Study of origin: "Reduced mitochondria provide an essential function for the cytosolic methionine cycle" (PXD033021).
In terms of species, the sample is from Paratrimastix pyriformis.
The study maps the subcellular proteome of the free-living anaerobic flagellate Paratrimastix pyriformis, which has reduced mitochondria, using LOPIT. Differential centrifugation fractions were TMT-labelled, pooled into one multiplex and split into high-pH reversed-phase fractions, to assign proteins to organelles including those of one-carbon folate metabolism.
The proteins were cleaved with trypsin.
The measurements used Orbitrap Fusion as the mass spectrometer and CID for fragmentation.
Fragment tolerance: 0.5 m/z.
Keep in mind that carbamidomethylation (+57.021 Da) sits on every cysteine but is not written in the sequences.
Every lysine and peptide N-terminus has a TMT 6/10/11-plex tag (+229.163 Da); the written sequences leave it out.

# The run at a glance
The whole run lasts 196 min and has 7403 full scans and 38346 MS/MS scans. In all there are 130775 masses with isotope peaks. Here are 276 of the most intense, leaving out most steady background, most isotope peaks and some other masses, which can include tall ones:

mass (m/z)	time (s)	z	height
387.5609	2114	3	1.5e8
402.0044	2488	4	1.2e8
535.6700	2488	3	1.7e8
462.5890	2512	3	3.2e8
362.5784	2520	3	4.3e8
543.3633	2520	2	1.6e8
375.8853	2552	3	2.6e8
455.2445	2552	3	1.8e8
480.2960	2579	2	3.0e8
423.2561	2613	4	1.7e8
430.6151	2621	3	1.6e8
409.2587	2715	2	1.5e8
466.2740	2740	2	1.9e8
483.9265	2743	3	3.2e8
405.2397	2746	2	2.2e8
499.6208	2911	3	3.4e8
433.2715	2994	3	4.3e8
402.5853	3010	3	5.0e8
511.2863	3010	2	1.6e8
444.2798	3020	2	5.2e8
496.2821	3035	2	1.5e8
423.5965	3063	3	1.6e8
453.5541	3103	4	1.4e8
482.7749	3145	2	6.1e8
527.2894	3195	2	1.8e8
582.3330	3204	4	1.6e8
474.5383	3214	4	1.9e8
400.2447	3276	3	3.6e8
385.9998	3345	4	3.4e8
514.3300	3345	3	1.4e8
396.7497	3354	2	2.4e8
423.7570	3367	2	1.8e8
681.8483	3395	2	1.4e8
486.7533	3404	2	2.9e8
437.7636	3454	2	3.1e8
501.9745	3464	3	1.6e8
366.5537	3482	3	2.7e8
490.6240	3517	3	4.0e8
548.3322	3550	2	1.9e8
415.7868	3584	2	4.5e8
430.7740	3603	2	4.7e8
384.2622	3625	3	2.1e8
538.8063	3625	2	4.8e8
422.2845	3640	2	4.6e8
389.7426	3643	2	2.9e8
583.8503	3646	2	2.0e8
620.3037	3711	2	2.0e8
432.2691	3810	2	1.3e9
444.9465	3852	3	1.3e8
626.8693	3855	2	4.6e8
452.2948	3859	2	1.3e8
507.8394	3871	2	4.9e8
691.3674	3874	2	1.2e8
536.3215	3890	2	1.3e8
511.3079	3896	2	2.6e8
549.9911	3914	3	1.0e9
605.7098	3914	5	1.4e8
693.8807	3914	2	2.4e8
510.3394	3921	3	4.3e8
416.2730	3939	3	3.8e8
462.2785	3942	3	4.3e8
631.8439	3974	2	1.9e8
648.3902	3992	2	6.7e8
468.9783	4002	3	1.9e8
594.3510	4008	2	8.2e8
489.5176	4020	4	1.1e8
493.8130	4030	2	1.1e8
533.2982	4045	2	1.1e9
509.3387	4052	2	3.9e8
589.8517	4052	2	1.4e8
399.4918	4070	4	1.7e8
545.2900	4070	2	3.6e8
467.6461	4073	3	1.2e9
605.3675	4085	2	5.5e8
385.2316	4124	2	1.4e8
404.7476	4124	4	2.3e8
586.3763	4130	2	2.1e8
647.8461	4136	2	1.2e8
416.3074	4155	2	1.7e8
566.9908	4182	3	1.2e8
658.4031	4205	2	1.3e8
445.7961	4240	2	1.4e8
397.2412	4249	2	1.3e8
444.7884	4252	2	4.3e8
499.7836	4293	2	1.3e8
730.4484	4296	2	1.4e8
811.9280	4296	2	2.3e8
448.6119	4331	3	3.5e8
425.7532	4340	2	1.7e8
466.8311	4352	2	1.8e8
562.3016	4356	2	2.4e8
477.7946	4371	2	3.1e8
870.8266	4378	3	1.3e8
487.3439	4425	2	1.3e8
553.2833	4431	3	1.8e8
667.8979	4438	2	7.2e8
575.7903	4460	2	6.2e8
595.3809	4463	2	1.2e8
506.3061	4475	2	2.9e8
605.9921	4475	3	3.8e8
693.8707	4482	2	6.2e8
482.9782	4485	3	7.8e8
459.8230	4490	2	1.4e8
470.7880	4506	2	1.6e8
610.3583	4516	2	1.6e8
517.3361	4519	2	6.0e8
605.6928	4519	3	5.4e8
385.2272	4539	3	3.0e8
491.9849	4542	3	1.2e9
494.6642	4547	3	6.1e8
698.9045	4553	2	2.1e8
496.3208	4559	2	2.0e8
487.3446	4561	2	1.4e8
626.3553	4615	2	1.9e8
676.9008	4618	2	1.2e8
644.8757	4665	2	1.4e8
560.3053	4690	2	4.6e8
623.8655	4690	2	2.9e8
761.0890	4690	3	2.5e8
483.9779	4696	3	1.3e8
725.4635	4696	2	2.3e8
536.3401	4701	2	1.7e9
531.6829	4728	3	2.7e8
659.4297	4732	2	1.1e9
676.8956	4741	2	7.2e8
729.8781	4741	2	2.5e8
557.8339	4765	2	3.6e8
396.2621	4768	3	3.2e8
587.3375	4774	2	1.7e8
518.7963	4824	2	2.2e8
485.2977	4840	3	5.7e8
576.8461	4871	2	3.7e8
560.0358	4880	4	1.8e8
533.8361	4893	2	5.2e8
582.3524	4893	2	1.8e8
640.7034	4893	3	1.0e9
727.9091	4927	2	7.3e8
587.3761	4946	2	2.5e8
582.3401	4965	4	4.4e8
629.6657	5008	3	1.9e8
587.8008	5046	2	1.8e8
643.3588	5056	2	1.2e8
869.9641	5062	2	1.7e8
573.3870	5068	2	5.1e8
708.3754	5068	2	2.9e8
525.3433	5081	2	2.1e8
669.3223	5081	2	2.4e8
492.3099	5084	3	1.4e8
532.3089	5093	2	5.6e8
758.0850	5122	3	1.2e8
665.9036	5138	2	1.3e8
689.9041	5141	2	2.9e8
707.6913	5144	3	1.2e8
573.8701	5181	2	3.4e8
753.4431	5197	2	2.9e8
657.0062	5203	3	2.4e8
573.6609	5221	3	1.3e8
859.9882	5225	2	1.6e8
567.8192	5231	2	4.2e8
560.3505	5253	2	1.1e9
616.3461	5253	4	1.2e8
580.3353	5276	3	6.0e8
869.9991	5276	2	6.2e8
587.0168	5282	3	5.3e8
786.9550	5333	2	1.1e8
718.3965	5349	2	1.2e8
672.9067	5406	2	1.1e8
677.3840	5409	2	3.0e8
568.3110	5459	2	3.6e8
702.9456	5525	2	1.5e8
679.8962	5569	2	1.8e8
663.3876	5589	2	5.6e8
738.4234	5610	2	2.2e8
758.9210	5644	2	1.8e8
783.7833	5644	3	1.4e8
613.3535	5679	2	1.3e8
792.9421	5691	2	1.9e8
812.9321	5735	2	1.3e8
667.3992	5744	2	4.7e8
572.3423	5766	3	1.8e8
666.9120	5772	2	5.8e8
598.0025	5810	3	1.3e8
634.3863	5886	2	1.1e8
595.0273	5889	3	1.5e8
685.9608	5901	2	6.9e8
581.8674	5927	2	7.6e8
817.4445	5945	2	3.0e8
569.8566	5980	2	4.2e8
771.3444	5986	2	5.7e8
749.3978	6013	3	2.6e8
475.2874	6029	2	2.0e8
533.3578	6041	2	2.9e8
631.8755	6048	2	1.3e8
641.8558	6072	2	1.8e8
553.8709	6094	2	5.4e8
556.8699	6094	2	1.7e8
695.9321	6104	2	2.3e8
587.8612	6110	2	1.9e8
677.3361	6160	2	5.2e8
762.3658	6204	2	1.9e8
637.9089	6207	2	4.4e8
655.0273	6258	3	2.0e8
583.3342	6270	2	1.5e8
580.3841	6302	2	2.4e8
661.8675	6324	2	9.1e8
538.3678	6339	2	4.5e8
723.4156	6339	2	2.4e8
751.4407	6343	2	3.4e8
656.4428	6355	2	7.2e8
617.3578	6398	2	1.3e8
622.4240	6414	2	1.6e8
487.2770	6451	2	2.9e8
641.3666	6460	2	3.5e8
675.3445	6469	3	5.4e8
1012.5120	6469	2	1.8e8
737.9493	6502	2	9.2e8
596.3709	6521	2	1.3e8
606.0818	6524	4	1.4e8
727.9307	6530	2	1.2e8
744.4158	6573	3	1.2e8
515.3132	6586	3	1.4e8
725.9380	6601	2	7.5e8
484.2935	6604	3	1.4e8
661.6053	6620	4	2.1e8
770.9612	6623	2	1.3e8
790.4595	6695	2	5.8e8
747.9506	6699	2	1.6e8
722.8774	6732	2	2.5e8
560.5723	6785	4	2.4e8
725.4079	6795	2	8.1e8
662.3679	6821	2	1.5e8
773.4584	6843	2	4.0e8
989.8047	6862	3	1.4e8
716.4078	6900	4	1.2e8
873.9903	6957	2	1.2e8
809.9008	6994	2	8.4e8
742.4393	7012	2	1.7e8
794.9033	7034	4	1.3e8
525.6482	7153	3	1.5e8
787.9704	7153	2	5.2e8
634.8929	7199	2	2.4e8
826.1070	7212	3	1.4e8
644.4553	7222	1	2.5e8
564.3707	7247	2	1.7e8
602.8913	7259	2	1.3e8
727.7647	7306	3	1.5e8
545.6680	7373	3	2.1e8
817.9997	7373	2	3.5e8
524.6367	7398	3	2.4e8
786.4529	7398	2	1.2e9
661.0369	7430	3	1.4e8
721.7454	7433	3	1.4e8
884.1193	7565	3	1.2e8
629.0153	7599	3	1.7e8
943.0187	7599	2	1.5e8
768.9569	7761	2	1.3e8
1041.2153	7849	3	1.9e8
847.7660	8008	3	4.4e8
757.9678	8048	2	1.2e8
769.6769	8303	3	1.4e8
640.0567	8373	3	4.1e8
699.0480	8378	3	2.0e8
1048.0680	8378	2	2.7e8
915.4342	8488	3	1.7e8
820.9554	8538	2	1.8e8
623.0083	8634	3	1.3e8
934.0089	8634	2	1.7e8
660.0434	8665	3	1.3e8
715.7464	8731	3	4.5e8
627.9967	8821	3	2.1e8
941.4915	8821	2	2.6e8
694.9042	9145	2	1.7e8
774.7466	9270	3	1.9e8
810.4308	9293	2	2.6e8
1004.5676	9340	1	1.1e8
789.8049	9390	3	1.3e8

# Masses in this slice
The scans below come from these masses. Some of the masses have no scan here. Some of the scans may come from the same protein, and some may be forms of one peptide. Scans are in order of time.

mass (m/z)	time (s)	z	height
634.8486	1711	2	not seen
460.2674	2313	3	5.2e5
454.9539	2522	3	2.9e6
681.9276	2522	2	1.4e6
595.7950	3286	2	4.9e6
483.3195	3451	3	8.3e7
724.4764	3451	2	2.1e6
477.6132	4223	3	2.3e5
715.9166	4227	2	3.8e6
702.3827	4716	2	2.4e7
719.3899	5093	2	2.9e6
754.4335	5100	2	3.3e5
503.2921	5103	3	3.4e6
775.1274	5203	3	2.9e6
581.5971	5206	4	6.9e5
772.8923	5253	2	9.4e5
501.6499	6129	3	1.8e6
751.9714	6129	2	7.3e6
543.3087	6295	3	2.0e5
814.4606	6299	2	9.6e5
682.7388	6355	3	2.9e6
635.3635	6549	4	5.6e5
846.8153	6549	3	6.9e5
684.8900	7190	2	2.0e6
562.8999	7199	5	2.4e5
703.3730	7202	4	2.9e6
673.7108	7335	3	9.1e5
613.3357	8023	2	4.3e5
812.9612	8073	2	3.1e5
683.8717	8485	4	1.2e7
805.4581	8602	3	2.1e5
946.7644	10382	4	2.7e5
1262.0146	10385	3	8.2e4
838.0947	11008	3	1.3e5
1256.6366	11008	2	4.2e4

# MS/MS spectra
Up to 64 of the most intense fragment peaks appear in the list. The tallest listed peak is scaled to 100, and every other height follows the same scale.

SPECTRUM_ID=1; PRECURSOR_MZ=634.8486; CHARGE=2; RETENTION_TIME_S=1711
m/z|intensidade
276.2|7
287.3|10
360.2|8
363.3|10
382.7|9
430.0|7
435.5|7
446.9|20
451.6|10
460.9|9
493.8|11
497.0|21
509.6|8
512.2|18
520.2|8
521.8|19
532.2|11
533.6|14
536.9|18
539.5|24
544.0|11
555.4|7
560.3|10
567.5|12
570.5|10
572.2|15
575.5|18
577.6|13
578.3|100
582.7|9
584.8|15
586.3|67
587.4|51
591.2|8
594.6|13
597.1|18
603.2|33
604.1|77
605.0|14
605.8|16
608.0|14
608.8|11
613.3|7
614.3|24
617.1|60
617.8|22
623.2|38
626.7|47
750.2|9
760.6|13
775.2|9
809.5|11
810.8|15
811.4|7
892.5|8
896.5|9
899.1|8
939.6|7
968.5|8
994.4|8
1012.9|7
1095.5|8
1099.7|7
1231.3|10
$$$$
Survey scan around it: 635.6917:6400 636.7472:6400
Fragment assignments: -
Proposed peptide: unassigned

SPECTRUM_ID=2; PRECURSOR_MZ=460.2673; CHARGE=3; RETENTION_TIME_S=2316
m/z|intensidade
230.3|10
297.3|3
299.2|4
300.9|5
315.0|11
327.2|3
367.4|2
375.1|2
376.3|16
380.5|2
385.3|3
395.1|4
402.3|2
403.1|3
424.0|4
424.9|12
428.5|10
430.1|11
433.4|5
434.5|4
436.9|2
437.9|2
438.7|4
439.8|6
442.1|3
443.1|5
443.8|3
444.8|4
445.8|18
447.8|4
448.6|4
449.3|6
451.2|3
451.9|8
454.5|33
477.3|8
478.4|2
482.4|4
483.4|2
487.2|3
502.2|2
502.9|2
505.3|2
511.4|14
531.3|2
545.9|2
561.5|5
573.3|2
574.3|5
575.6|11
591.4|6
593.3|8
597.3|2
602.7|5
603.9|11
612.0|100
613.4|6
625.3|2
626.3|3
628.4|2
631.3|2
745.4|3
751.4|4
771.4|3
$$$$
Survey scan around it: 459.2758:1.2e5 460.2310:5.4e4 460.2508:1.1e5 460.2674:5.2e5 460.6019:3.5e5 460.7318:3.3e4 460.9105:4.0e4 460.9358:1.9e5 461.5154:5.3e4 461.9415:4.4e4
Fragment assignments:
376.3 → y(1)
477.3 → y(2)
591.4 → y(3)
751.4 → y(4)
315.0 → b(3)++
451.9 → b(5)++
454.5 → precursor-H2O+++
478.4 → y(2) M+1
Proposed peptide: RIECNTK (strong, 95%)

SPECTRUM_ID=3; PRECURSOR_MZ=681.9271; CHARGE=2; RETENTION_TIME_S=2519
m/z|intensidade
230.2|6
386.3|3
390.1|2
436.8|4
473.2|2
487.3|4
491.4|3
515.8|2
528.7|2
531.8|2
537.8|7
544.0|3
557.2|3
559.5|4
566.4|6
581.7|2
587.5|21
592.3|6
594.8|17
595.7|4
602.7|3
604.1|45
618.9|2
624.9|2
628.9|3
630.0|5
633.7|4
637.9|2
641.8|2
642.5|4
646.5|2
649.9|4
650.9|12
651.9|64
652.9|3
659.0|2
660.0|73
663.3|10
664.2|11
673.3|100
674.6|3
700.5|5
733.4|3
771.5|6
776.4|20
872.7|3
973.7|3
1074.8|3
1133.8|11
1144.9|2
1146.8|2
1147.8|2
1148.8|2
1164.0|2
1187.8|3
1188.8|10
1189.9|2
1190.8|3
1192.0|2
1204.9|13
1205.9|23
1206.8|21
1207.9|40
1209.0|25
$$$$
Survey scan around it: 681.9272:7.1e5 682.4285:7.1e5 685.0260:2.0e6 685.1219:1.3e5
Fragment assignments:
592.3 → y(6)
663.3 → y(7)
776.4 → y(8)
587.5 → b(1)
700.5 → b(2)
771.5 → b(3)
872.7 → b(4)
973.7 → b(5)
1074.8 → b(6)
1188.8 → b(8)
594.8 → b(8)++
473.2 → y(5)-H2O
559.5 → a(1)
673.3 → precursor-H2O++
1189.9 → b(8) M+1
Proposed peptide: KLATTTGGR (very strong, 99%)

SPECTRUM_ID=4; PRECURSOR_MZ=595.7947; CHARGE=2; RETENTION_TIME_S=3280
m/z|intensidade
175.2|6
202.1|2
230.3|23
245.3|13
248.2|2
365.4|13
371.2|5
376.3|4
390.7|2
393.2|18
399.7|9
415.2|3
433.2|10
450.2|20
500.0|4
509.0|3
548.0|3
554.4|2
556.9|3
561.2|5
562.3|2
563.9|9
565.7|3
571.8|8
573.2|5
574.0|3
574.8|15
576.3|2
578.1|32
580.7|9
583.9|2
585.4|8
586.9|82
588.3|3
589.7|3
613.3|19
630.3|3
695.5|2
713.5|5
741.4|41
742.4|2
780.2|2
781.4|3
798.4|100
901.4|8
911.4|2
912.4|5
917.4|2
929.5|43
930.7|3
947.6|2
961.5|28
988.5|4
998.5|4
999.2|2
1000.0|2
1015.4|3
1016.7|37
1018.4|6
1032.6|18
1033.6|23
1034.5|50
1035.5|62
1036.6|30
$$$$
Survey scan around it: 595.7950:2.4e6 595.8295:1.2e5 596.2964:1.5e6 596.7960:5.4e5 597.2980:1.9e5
Fragment assignments:
175.2 → y(1)
578.1 → y(5)
741.4 → y(6)
371.2 → y(6)++
399.7 → y(7)++
613.3 → b(3)
929.5 → b(6)
1016.7 → b(7)
561.2 → y(5)-NH3
912.4 → b(6)-NH3
998.5 → b(7)-H2O
365.4 → a(1)
585.4 → a(3)
713.5 → a(4)
988.5 → a(7)
393.2 → y(3) or b(1)
433.2 → y(4)-NH3 or b(2)-NH3
450.2 → b(2) or y(4)
798.4 → y(7) or b(5)
586.9 → precursor-H2O++
562.3 → y(5)-NH3 M+1
742.4 → y(6) M+1
930.7 → b(6) M+1
Proposed peptide: YGYQGMSR (very strong, 99%)

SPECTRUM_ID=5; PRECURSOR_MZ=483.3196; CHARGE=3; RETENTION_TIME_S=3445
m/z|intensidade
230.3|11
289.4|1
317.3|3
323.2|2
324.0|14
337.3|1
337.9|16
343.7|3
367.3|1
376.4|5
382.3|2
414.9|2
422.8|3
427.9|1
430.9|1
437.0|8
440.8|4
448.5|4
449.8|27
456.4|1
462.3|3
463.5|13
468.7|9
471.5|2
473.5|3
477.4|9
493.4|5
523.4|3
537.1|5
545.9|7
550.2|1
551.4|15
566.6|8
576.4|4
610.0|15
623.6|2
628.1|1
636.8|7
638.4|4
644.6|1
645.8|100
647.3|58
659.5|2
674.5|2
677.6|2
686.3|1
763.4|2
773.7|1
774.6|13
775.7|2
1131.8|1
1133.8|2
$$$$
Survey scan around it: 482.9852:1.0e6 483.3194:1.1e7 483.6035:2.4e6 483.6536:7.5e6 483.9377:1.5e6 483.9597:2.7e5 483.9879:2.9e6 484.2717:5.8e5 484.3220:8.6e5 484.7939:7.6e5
Fragment assignments:
376.4 → y(1)
463.5 → y(2)
576.4 → y(3)
774.6 → y(5)
1131.8 → y(6)
566.6 → y(6)++
317.3 → b(1)
337.9 → b(2)++
437.0 → b(4)++
493.4 → b(5)++
537.1 → b(6)++
477.4 → precursor-H2O+++
775.7 → y(5) M+1
Proposed peptide: SKPTISK (very strong, 99%)

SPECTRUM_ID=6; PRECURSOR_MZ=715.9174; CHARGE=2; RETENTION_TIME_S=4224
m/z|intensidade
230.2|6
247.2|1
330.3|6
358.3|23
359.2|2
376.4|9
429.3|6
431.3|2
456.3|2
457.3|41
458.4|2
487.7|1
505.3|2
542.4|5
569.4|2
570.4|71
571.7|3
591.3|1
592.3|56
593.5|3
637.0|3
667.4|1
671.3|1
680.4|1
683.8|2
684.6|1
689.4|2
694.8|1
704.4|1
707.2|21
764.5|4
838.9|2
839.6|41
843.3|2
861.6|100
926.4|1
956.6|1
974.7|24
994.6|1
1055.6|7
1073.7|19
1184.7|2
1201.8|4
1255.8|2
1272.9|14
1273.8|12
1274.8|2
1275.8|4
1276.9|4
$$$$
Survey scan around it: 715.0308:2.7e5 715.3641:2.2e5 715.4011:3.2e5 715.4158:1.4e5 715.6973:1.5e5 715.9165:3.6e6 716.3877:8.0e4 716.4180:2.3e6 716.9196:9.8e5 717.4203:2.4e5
Fragment assignments:
376.4 → y(1)
592.3 → y(3)
764.5 → y(5)
861.6 → y(6)
974.7 → y(7)
1073.7 → y(8)
358.3 → b(1)
457.3 → b(2)
570.4 → b(3)
839.6 → b(6)
330.3 → a(1)
429.3 → a(2)
542.4 → a(3)
707.2 → precursor-H2O++
359.2 → b(1) M+1
458.4 → b(2) M+1
593.5 → y(3) M+1
Proposed peptide: QVLPGDSEK (very strong, 99%)

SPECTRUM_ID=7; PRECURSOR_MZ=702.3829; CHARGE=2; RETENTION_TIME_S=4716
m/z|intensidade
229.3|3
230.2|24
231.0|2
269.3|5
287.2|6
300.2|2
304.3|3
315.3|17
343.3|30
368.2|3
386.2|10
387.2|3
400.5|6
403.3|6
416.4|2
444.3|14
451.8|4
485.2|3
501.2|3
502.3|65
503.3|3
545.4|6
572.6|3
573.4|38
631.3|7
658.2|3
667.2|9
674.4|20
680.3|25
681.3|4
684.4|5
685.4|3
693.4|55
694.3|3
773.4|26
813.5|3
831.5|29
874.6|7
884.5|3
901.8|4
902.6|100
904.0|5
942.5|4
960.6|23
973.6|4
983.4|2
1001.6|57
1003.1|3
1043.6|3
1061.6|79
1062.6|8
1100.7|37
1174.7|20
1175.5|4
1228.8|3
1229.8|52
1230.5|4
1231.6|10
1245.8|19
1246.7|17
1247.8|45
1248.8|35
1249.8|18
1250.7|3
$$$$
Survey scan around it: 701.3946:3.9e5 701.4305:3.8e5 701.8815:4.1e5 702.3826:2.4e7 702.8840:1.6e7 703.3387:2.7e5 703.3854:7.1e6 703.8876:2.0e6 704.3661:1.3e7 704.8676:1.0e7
Fragment assignments:
304.3 → y(2)
403.3 → y(3)
502.3 → y(4)
631.3 → y(5)
831.5 → y(7)
960.6 → y(8)
1061.6 → y(9)
343.3 → b(1)
444.3 → b(2)
573.4 → b(3)
773.4 → b(5)
902.6 → b(6)
1001.6 → b(7)
1100.7 → b(8)
1229.8 → b(9)
287.2 → y(2)-NH3
386.2 → y(3)-NH3
813.5 → y(7)-H2O
942.5 → y(8)-H2O
1043.6 → y(9)-H2O
884.5 → b(6)-H2O
983.4 → b(7)-H2O
315.3 → a(1)
545.4 → a(3)
674.4 → a(4)
874.6 → a(6)
973.6 → a(7)
693.4 → precursor-H2O++
387.2 → y(3)-NH3 M+1
503.3 → y(4) M+1
1062.6 → y(9) M+1
Proposed peptide: LTEEAEVVER (very strong, 99%)

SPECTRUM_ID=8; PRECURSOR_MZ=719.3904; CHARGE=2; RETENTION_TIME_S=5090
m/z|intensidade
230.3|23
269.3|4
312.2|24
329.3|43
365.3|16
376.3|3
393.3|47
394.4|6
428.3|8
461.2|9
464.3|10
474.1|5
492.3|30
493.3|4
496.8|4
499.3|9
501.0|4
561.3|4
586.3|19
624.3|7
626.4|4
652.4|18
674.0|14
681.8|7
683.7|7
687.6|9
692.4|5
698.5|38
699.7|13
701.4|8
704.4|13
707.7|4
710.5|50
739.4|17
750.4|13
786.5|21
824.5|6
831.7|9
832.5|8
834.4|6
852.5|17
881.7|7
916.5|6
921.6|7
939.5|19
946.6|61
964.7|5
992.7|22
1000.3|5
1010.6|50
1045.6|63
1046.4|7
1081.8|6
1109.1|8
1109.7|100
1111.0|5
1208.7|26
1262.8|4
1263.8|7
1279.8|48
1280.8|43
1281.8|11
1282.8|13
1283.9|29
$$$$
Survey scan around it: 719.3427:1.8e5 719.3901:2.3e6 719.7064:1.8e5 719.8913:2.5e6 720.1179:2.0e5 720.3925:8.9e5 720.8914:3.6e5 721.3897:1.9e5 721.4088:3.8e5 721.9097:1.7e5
Fragment assignments:
329.3 → y(3)
428.3 → y(4)
499.3 → y(5)
586.3 → y(6)
786.5 → y(8)
946.6 → y(9)
1045.6 → y(10)
393.3 → b(1)
492.3 → b(2)
652.4 → b(3)
739.4 → b(4)
852.5 → b(5)
939.5 → b(6)
1010.6 → b(7)
1109.7 → b(8)
1263.8 → b(10)
312.2 → y(3)-NH3
834.4 → b(5)-H2O
921.6 → b(6)-H2O
365.3 → a(1)
464.3 → a(2)
624.3 → a(3)
824.5 → a(5)
710.5 → precursor-H2O++
394.4 → b(1) M+1
493.3 → b(2) M+1
1046.4 → y(10) M+1
Proposed peptide: YVCSLSAVPGR (very strong, 99%)

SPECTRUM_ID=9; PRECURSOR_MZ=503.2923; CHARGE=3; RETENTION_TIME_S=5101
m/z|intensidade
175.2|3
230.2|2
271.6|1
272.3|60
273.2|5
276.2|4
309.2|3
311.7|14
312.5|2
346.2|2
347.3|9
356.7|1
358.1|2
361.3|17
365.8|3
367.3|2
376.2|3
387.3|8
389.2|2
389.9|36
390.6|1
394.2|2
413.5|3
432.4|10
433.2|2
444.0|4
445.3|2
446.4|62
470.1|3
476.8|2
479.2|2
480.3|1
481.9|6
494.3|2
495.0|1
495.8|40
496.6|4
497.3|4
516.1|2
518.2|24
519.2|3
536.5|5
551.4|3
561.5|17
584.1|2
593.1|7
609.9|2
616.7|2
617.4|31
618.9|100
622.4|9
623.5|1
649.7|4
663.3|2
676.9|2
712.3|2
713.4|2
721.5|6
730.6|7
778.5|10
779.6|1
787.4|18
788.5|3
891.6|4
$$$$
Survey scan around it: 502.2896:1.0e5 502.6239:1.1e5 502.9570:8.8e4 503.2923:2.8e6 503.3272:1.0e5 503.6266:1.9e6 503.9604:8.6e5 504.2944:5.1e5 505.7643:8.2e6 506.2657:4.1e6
Fragment assignments:
175.2 → y(1)
272.3 → y(2)
387.3 → y(3)
518.2 → y(4)
617.4 → y(5)
309.2 → y(5)++
730.6 → y(6)
365.8 → y(6)++
787.4 → y(7)
394.2 → y(7)++
444.0 → y(8)++
479.2 → y(9)++
367.3 → b(1)
551.4 → b(3)
276.2 → b(3)++
622.4 → b(4)
311.7 → b(4)++
721.5 → b(5)
361.3 → b(5)++
778.5 → b(6)
389.9 → b(6)++
891.6 → b(7)
446.4 → b(7)++
495.8 → b(8)++
561.5 → b(9)++
618.9 → b(10)++
519.2 → y(4) M+1
623.5 → b(4) M+1
779.6 → b(6) M+1
788.5 → y(7) M+1
Proposed peptide: HIAAVGIVMDPR (very strong, 99%)

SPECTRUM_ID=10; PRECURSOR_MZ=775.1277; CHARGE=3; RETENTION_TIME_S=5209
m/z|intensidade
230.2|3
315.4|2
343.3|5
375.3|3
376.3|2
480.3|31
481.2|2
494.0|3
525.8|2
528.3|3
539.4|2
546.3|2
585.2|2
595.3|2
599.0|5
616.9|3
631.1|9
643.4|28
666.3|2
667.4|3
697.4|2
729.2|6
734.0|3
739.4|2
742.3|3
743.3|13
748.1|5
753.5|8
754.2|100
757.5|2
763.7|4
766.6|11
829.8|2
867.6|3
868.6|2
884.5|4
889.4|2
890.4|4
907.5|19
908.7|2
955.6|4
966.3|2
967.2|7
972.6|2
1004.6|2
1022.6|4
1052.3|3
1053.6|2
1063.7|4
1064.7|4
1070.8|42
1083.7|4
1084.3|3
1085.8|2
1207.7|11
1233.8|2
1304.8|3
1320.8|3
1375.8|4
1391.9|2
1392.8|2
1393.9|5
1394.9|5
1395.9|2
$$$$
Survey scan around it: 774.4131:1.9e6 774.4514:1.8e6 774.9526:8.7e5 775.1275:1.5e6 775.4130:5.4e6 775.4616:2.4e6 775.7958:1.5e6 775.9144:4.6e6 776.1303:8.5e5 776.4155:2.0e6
Fragment assignments:
539.4 → y(2)
667.4 → y(3)
766.6 → y(4)
867.6 → y(5)
1063.7 → y(7)
546.3 → b(4)
525.8 → b(6)++
631.1 → b(8)++
729.2 → b(10)++
528.3 → b(4)-H2O
Proposed peptide: SAGTM[+15.9949]KPLPVTVQYK (strong, 90%)

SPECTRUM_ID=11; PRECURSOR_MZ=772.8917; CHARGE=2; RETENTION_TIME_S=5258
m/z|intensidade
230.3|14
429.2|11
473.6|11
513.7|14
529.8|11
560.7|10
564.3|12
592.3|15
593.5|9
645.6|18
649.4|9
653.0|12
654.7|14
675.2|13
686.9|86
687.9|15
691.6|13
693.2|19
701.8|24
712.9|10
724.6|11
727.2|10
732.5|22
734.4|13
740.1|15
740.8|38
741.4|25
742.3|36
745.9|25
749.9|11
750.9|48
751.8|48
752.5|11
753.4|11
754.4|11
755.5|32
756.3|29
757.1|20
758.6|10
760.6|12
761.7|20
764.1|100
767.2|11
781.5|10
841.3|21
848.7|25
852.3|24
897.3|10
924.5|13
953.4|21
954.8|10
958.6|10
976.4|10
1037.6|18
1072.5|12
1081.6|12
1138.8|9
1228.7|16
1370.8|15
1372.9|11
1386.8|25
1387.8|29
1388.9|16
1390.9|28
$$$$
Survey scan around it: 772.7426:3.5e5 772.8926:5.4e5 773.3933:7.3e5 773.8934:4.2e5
Fragment assignments:
781.5 → y(6)
852.3 → y(7)
953.4 → y(8)
1081.6 → y(9)
1228.7 → y(10)
592.3 → b(3)
693.2 → b(4)
924.5 → b(6)
1037.6 → b(7)
675.2 → b(4)-H2O
564.3 → a(3)
764.1 → precursor-H2O++
Proposed peptide: SFQTACLTMTR (very strong, 99%)

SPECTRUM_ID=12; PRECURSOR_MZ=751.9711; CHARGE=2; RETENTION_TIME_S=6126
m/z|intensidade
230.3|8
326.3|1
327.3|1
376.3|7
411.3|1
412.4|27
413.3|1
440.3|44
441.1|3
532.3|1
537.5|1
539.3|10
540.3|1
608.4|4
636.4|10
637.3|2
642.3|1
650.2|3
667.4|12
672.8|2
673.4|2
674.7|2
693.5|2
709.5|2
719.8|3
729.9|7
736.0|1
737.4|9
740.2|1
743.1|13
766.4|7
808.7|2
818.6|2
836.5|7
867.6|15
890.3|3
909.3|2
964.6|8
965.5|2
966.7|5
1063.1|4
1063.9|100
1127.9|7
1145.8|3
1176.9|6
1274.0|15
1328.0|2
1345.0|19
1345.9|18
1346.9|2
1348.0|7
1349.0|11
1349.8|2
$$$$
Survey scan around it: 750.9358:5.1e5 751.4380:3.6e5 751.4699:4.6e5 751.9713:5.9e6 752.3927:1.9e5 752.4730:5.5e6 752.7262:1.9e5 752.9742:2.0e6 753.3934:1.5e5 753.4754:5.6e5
Relative to scan 10, the neutral mass is about 820.43 Da lighter. The peaks in common include scan 10's y(2), y(3), y(4), y(5) and y(7).
Fragment assignments:
376.3 → y(1)
539.3 → y(2)
667.4 → y(3)
766.4 → y(4)
867.6 → y(5)
966.7 → y(6)
1063.9 → y(7)
1176.9 → y(8)
440.3 → b(2)
636.4 → b(4)
737.4 → b(5)
836.5 → b(6)
964.6 → b(7)
1127.9 → b(8)
818.6 → b(6)-H2O
412.4 → a(2)
608.4 → a(4)
743.1 → precursor-H2O++
540.3 → y(2) M+1
637.3 → b(4) M+1
965.5 → b(7) M+1
Proposed peptide: PLPVTVQYK (very strong, 99%)

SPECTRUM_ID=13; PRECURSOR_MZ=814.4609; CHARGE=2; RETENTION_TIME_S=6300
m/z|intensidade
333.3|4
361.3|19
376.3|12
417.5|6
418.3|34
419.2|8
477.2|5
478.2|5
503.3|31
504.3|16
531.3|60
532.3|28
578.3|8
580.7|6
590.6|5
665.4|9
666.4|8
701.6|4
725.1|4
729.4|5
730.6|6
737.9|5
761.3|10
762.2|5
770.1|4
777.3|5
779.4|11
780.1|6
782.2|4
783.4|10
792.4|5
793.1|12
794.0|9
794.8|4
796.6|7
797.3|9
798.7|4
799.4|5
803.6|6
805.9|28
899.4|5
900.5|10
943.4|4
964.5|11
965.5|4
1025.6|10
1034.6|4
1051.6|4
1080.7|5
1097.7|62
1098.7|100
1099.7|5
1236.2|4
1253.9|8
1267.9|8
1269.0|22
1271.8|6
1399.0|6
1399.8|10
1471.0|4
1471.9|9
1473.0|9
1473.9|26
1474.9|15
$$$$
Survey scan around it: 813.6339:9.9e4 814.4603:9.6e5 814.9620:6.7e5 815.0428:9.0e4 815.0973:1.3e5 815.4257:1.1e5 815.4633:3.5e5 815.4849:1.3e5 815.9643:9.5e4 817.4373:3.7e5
Fragment assignments:
376.3 → y(1)
477.2 → y(2)
578.3 → y(3)
665.4 → y(4)
899.4 → y(6)
1097.7 → y(8)
1267.9 → y(10)
361.3 → b(1)
418.3 → b(2)
531.3 → b(3)
729.4 → b(5)
1080.7 → y(8)-NH3
799.4 → b(6)-NH3
333.3 → a(1)
503.3 → a(3)
419.2 → b(2) M+1
532.3 → b(3) M+1
Proposed peptide: MGLPTSFSTTK (very strong, 99%)

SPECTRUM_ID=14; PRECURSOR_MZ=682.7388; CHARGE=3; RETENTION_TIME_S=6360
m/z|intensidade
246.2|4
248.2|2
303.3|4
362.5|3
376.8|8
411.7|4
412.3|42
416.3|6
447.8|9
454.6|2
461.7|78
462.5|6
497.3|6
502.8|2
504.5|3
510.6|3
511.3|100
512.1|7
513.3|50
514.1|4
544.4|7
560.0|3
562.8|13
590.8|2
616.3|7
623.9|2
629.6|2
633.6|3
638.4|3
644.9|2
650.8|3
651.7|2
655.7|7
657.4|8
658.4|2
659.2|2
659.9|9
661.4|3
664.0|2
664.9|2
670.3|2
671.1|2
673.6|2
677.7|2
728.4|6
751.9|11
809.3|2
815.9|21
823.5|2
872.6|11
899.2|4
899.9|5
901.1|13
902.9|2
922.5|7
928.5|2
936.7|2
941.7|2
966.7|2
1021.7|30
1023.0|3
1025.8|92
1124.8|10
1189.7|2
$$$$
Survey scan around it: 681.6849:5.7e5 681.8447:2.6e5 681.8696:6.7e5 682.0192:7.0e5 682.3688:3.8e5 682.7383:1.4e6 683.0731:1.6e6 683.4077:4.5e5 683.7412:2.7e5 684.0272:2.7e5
Fragment assignments:
246.2 → y(2)
303.3 → y(3)
416.3 → y(4)
544.4 → y(5)
657.4 → y(6)
728.4 → y(7)
928.5 → y(9)
1025.8 → y(10)
513.3 → y(10)++
1124.8 → y(11)
562.8 → y(11)++
376.8 → b(5)++
412.3 → b(6)++
922.5 → b(7)
461.7 → b(7)++
1021.7 → b(8)
511.3 → b(8)++
560.0 → b(9)++
616.3 → b(10)++
659.9 → b(11)++
751.9 → b(13)++
815.9 → b(14)++
872.6 → b(15)++
901.1 → b(16)++
936.7 → b(17)++
658.4 → y(6) M+1
Proposed peptide: HSLGQAVVPISALQIGAR (very strong, 99%)

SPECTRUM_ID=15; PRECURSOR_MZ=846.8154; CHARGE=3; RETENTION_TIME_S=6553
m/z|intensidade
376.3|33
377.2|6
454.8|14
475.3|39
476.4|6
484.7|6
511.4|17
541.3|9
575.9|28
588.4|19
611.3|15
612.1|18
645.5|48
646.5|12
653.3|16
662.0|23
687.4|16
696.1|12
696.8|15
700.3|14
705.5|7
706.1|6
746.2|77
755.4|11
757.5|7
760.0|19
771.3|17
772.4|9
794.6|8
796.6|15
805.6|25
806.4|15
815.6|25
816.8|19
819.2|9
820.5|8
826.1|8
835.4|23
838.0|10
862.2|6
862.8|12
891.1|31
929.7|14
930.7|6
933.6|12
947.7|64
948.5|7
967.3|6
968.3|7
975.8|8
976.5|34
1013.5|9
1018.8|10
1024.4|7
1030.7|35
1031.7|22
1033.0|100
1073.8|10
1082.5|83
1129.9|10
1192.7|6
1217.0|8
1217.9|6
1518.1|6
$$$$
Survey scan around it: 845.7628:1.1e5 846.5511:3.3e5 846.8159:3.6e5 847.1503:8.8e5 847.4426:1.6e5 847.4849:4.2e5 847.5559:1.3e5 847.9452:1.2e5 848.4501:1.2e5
Fragment assignments:
376.3 → y(1)
475.3 → y(2)
588.4 → y(3)
645.5 → y(4)
815.6 → y(6)
929.7 → y(7)
1030.7 → y(8)
1129.9 → y(9)
700.3 → b(5)
771.3 → b(6)
454.8 → b(7)++
575.9 → b(9)++
611.3 → b(10)++
662.0 → b(11)++
705.5 → b(12)++
755.4 → b(13)++
805.6 → b(14)++
862.8 → b(15)++
891.1 → b(16)++
947.7 → b(17)++
976.5 → b(18)++
1033.0 → b(19)++
1082.5 → b(20)++
796.6 → b(14)-H2O++
967.3 → b(18)-H2O++
511.4 → b(8)++ or b(3)-H2O
377.2 → y(1) M+1
476.4 → y(2) M+1
646.5 → y(4) M+1
772.4 → b(6) M+1
930.7 → y(7) M+1
1031.7 → y(8) M+1
Proposed peptide: DAINGAHIEATSVTNGLGIVK (very strong, 99%)

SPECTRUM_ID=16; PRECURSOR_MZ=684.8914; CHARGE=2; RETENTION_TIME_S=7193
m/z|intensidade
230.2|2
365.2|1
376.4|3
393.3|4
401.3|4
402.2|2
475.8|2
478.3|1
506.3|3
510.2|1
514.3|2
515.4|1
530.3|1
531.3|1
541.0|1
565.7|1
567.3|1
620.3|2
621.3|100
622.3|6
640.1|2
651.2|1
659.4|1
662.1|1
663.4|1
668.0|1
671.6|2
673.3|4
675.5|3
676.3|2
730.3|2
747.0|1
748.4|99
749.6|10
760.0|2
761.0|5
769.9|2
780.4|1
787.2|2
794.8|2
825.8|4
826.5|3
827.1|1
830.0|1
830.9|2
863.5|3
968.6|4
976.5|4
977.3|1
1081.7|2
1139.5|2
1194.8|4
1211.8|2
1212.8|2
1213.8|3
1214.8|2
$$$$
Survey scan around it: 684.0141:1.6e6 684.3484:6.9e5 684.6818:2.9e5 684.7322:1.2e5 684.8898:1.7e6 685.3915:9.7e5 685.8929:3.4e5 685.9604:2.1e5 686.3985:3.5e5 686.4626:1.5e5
Fragment assignments:
401.3 → y(3)
748.4 → y(6)
863.5 → y(7)
976.5 → y(8)
393.3 → b(1)
506.3 → b(2)
621.3 → b(3)
968.6 → b(6)
1081.7 → b(7)
1194.8 → b(8)
622.3 → b(3) M+1
749.6 → y(6) M+1
Proposed peptide: YIDPSYLIR (very strong, 99%)

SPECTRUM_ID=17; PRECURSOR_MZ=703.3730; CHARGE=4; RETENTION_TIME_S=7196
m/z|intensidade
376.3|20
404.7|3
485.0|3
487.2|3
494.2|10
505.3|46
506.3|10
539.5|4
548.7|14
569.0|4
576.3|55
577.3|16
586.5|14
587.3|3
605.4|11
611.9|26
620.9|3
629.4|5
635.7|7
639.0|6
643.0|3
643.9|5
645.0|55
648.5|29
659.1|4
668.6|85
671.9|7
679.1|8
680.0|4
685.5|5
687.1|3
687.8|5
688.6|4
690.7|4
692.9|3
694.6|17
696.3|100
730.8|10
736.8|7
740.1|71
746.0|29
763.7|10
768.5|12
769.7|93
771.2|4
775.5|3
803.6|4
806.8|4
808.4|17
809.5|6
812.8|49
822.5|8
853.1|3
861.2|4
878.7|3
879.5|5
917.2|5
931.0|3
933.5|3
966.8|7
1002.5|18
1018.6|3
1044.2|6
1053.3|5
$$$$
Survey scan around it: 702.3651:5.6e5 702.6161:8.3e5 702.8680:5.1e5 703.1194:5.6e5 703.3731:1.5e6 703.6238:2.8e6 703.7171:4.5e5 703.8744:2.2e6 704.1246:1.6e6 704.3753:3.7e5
Fragment assignments:
376.3 → y(1)
505.3 → y(2)
576.3 → y(3)
808.4 → y(5)
404.7 → y(5)++
879.5 → y(6)
775.5 → y(12)++
586.5 → b(4)
933.5 → b(7)
768.5 → b(12)++
611.9 → b(15)+++
645.0 → b(16)+++
668.6 → b(17)+++
746.0 → b(19)+++
769.7 → b(20)+++
812.8 → b(21)+++
506.3 → y(2) M+1
577.3 → y(3) M+1
809.5 → y(5) M+1
Proposed peptide: ADVALAYWAAHHPAEVATMAEK (very strong, 99%)

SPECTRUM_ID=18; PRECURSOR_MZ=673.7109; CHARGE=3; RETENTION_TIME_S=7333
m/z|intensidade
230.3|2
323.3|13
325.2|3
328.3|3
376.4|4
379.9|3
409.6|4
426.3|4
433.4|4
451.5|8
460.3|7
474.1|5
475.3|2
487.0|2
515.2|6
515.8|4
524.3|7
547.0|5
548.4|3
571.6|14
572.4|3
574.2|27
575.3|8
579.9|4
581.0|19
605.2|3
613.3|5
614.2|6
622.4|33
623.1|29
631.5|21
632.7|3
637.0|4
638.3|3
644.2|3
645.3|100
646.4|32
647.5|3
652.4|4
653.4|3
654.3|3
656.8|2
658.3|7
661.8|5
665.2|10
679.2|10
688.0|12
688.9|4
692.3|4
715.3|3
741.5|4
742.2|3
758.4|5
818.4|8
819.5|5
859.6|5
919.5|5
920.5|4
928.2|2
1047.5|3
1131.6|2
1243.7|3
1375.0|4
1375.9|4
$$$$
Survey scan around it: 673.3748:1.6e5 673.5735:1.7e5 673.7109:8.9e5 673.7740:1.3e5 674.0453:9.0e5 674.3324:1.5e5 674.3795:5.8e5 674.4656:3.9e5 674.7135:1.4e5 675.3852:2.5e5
Fragment assignments:
376.4 → y(1)
433.4 → y(2)
548.4 → y(3)
645.3 → y(4)
323.3 → y(4)++
758.4 → y(5)
859.6 → y(6)
487.0 → y(7)++
574.2 → b(4)
818.4 → b(6)
919.5 → b(7)
460.3 → b(7)++
1047.5 → b(8)
524.3 → b(8)++
581.0 → b(9)++
631.5 → b(10)++
688.0 → b(11)++
622.4 → b(10)-H2O++
575.3 → b(4) M+1
646.4 → y(4) M+1
819.5 → b(6) M+1
Proposed peptide: TDGAPFTQLTLPDGK (very strong, 99%)

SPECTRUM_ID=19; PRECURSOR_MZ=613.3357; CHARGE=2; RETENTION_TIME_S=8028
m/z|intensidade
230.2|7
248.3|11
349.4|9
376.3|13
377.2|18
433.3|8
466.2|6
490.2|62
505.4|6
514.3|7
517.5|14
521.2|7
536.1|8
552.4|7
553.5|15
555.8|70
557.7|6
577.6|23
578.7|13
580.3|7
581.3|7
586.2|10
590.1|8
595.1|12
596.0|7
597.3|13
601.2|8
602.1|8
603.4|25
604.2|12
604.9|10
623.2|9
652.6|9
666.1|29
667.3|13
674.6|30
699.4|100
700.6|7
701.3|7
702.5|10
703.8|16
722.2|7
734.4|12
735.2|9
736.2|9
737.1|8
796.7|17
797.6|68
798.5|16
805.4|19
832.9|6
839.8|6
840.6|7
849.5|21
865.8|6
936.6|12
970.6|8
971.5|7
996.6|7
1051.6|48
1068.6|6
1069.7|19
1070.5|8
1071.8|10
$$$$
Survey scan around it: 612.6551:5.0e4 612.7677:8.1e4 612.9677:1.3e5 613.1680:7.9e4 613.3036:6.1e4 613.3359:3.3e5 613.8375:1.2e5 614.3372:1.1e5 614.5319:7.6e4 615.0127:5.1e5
Fragment assignments:
552.4 → y(4)
623.2 → y(5)
736.2 → y(6)
849.5 → y(7)
377.2 → b(1)
490.2 → b(2)
603.4 → b(3)
674.6 → b(4)
805.4 → b(5)
936.6 → b(6)
1051.6 → b(7)
349.4 → a(1)
604.2 → b(3) M+1
Proposed peptide: FLLAMMDR (very strong, 98%)

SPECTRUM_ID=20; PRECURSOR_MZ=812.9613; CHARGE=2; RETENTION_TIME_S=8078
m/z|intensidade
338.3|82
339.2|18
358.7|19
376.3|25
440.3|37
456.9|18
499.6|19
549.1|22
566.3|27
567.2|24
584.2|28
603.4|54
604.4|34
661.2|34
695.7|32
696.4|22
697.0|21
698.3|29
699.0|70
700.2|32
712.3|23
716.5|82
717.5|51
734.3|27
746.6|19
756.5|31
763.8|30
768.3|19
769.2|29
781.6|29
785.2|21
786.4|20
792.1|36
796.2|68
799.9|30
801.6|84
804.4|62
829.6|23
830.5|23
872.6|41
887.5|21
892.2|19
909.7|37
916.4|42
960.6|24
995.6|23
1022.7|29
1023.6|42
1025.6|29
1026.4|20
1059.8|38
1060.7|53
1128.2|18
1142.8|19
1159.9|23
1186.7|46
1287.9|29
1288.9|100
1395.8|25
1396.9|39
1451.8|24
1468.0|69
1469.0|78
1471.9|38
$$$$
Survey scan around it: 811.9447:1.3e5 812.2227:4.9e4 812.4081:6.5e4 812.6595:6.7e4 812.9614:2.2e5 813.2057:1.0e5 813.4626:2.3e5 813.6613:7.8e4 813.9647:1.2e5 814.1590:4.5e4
Fragment assignments:
338.3 → y(2)
566.3 → y(4)
796.2 → y(6)
909.7 → y(7)
1022.7 → y(8)
440.3 → b(2)
603.4 → b(3)
716.5 → b(4)
829.6 → b(5)
1059.8 → b(7)
1287.9 → b(9)
804.4 → precursor-H2O++
Proposed peptide: PIYILTEVEYR (very strong, 99%)

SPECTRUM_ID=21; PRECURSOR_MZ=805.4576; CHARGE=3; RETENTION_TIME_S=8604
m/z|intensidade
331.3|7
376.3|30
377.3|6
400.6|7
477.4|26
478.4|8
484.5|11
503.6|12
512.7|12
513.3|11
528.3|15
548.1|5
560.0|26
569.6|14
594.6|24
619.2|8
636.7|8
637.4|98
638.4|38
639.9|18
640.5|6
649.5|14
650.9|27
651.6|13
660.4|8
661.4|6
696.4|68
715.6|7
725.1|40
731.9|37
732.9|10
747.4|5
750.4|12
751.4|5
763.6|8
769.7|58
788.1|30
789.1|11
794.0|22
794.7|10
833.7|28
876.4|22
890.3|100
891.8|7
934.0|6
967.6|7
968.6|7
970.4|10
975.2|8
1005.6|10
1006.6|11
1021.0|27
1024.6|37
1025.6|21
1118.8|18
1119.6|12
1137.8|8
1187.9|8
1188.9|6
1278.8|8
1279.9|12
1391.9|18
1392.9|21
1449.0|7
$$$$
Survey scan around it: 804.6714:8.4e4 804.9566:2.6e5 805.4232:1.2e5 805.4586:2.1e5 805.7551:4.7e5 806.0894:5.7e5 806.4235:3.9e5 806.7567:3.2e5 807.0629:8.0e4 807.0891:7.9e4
Fragment assignments: -
Proposed peptide: none found

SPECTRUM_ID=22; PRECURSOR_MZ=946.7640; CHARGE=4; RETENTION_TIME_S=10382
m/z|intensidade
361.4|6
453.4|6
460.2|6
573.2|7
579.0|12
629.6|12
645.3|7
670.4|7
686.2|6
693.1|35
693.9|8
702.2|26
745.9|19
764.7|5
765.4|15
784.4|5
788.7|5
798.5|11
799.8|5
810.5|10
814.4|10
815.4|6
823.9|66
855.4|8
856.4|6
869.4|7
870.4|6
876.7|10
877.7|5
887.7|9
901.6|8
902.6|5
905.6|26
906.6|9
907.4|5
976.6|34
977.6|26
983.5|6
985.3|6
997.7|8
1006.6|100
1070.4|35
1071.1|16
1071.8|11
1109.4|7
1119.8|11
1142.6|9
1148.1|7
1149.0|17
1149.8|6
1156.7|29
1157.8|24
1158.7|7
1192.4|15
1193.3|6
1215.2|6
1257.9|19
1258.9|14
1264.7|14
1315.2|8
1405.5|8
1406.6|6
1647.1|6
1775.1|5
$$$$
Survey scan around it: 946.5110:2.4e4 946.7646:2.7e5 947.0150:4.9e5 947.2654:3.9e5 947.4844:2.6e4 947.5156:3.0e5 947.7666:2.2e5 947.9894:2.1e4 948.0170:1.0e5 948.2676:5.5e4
Fragment assignments:
361.4 → y(2)
460.2 → y(3)
573.2 → y(4)
814.4 → y(7)
901.6 → y(8)
1156.7 → y(11)
579.0 → y(11)++
1257.9 → y(12)
629.6 → y(12)++
799.8 → y(15)++
1070.4 → y(21)++
1119.8 → y(22)++
1148.1 → y(23)++
905.6 → b(7)
976.6 → b(8)
702.2 → b(12)++
823.9 → b(15)++
887.7 → b(7)-H2O or b(16)++
815.4 → y(7) M+1
902.6 → y(8) M+1
906.6 → b(7) M+1
977.6 → b(8) M+1
1157.8 → y(11) M+1
1258.9 → y(12) M+1
Proposed peptide: GLFGTTVAPDTLSGVQPMAGGQLVTPSASGALLVWR (strong, 90%)

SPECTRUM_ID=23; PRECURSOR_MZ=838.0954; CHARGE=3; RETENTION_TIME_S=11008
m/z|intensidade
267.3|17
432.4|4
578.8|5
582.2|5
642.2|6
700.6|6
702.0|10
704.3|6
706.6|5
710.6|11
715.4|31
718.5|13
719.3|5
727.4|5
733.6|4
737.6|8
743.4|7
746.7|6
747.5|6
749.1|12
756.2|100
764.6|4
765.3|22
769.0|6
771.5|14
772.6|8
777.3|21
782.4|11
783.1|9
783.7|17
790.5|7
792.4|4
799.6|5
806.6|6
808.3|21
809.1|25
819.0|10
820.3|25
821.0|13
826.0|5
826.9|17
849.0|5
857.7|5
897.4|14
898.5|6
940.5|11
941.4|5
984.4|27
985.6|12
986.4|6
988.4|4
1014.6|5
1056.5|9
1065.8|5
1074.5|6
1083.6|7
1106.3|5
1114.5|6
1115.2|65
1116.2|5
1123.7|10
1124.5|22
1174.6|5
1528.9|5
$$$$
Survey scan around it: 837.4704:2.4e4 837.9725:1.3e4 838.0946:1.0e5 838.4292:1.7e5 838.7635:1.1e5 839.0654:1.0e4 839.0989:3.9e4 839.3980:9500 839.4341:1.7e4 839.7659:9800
Fragment assignments:
267.3 → y(2)
782.4 → y(7)
897.4 → y(8)
984.4 → y(9)
1083.6 → y(10)
727.4 → b(5)
940.5 → b(7)
715.4 → b(12)++
1528.9 → b(13)
808.3 → b(14)++
1123.7 → b(20)++
756.2 → b(13)-H2O++
799.6 → b(14)-H2O++
1014.6 → b(18)-H2O++
765.3 → b(13)++ or y(7)-NH3
898.5 → y(8) M+1
941.4 → b(7) M+1
985.6 → y(9) M+1
Proposed peptide: AVDLVNVDTDGTVSDPFATVTF (strong, 90%)

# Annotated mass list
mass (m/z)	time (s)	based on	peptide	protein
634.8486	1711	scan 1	unlabelled	-
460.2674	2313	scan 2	RIECNTK	Pyrophosphate:fructose 6-phosphate phosphotransferase (A0ABQ8UHM6)
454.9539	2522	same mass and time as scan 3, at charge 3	KLATTTGGR	Microtubule-associated protein (A0ABQ8USV7)
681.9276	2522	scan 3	KLATTTGGR	Microtubule-associated protein (A0ABQ8USV7)
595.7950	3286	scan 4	YGYQGMSR	Pyrophosphate:fructose 6-phosphate phosphotransferase (A0ABQ8UHM6)
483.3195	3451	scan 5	SKPTISK	Translocon-associated protein subunit beta (A0ABQ8UXJ0)
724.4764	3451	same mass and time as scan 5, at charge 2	SKPTISK	Translocon-associated protein subunit beta (A0ABQ8UXJ0)
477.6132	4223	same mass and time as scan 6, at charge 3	QVLPGDSEK	Translocon-associated protein subunit beta (A0ABQ8UXJ0)
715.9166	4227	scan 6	QVLPGDSEK	Translocon-associated protein subunit beta (A0ABQ8UXJ0)
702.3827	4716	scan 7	LTEEAEVVER	Microtubule-associated protein (A0ABQ8USV7)
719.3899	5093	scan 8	YVCSLSAVPGR	Ribosomal RNA processing protein 36 (A0ABQ8UNV0)
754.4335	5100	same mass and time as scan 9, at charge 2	HIAAVGIVMDPR	Microtubule-associated protein (A0ABQ8USV7)
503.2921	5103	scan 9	HIAAVGIVMDPR	Microtubule-associated protein (A0ABQ8USV7)
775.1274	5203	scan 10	SAGTM[+15.9949]KPLPVTVQYK	Translocon-associated protein subunit beta (A0ABQ8UXJ0)
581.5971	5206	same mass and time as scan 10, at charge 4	SAGTM[+15.9949]KPLPVTVQYK	Translocon-associated protein subunit beta (A0ABQ8UXJ0)
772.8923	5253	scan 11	SFQTACLTMTR	Ribosomal RNA processing protein 36 (A0ABQ8UNV0)
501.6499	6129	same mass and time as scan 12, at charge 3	PLPVTVQYK	Translocon-associated protein subunit beta (A0ABQ8UXJ0)
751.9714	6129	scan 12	PLPVTVQYK	Translocon-associated protein subunit beta (A0ABQ8UXJ0)
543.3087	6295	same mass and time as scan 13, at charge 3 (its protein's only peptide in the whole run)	MGLPTSFSTTK	Trimethylguanosine synthase (A0ABQ8UU17) (rests on one peptide)
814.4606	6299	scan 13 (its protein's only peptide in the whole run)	MGLPTSFSTTK	Trimethylguanosine synthase (A0ABQ8UU17) (rests on one peptide)
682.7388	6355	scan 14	HSLGQAVVPISALQIGAR	Microtubule-associated protein (A0ABQ8USV7)
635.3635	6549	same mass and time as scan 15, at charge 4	DAINGAHIEATSVTNGLGIVK	Pyrophosphate:fructose 6-phosphate phosphotransferase (A0ABQ8UHM6)
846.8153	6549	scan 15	DAINGAHIEATSVTNGLGIVK	Pyrophosphate:fructose 6-phosphate phosphotransferase (A0ABQ8UHM6)
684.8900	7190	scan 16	YIDPSYLIR	Pyrophosphate:fructose 6-phosphate phosphotransferase (A0ABQ8UHM6)
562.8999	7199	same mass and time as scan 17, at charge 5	ADVALAYWAAHHPAEVATMAEK	Pyrophosphate:fructose 6-phosphate phosphotransferase (A0ABQ8UHM6)
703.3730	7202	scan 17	ADVALAYWAAHHPAEVATMAEK	Pyrophosphate:fructose 6-phosphate phosphotransferase (A0ABQ8UHM6)
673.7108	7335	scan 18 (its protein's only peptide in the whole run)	TDGAPFTQLTLPDGK	Uncharacterized protein (A0ABQ8UDG3) (rests on one peptide)
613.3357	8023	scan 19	FLLAMMDR	Uncharacterized protein (A0ABQ8UAY8)
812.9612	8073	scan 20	PIYILTEVEYR	Translocon-associated protein subunit beta (A0ABQ8UXJ0)
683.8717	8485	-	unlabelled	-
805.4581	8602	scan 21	unlabelled	-
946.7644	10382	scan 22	GLFGTTVAPDTLSGVQPMAGGQLVTPSASGALLVWR	Microtubule-associated protein (A0ABQ8USV7)
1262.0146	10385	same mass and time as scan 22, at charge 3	GLFGTTVAPDTLSGVQPMAGGQLVTPSASGALLVWR	Microtubule-associated protein (A0ABQ8USV7)
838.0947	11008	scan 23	AVDLVNVDTDGTVSDPFATVTF	Microtubule-associated protein (A0ABQ8USV7)
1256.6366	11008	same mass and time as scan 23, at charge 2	AVDLVNVDTDGTVSDPFATVTF	Microtubule-associated protein (A0ABQ8USV7)

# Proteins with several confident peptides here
- Scans 2, 4, 15, 16 and 17: 5 peptides of Pyrophosphate:fructose 6-phosphate phosphotransferase (PAPYR_7759, A0ABQ8UHM6). These scans cover residues 182-189, 294-314, 390-411 and 513-528 of its 599 residues.
- Scans 3, 7, 9, 14, 22 and 23: 6 peptides of Microtubule-associated protein (PAPYR_3485, A0ABQ8USV7). These scans cover residues 9-30, 74-91, 116-125, 210-221, 313-321 and 360-395 of its 841 residues.
- Scans 5, 6, 10, 12 and 20: 5 peptides of Translocon-associated protein subunit beta (PAPYR_460, A0ABQ8UXJ0). These scans cover residues 116-139, 155-165 and 198-204 of its 206 residues.
- Scans 8 and 11: 2 peptides of Ribosomal RNA processing protein 36 (PAPYR_2687, A0ABQ8UNV0). These scans cover residues 851-861 and 867-877 of its 1132 residues.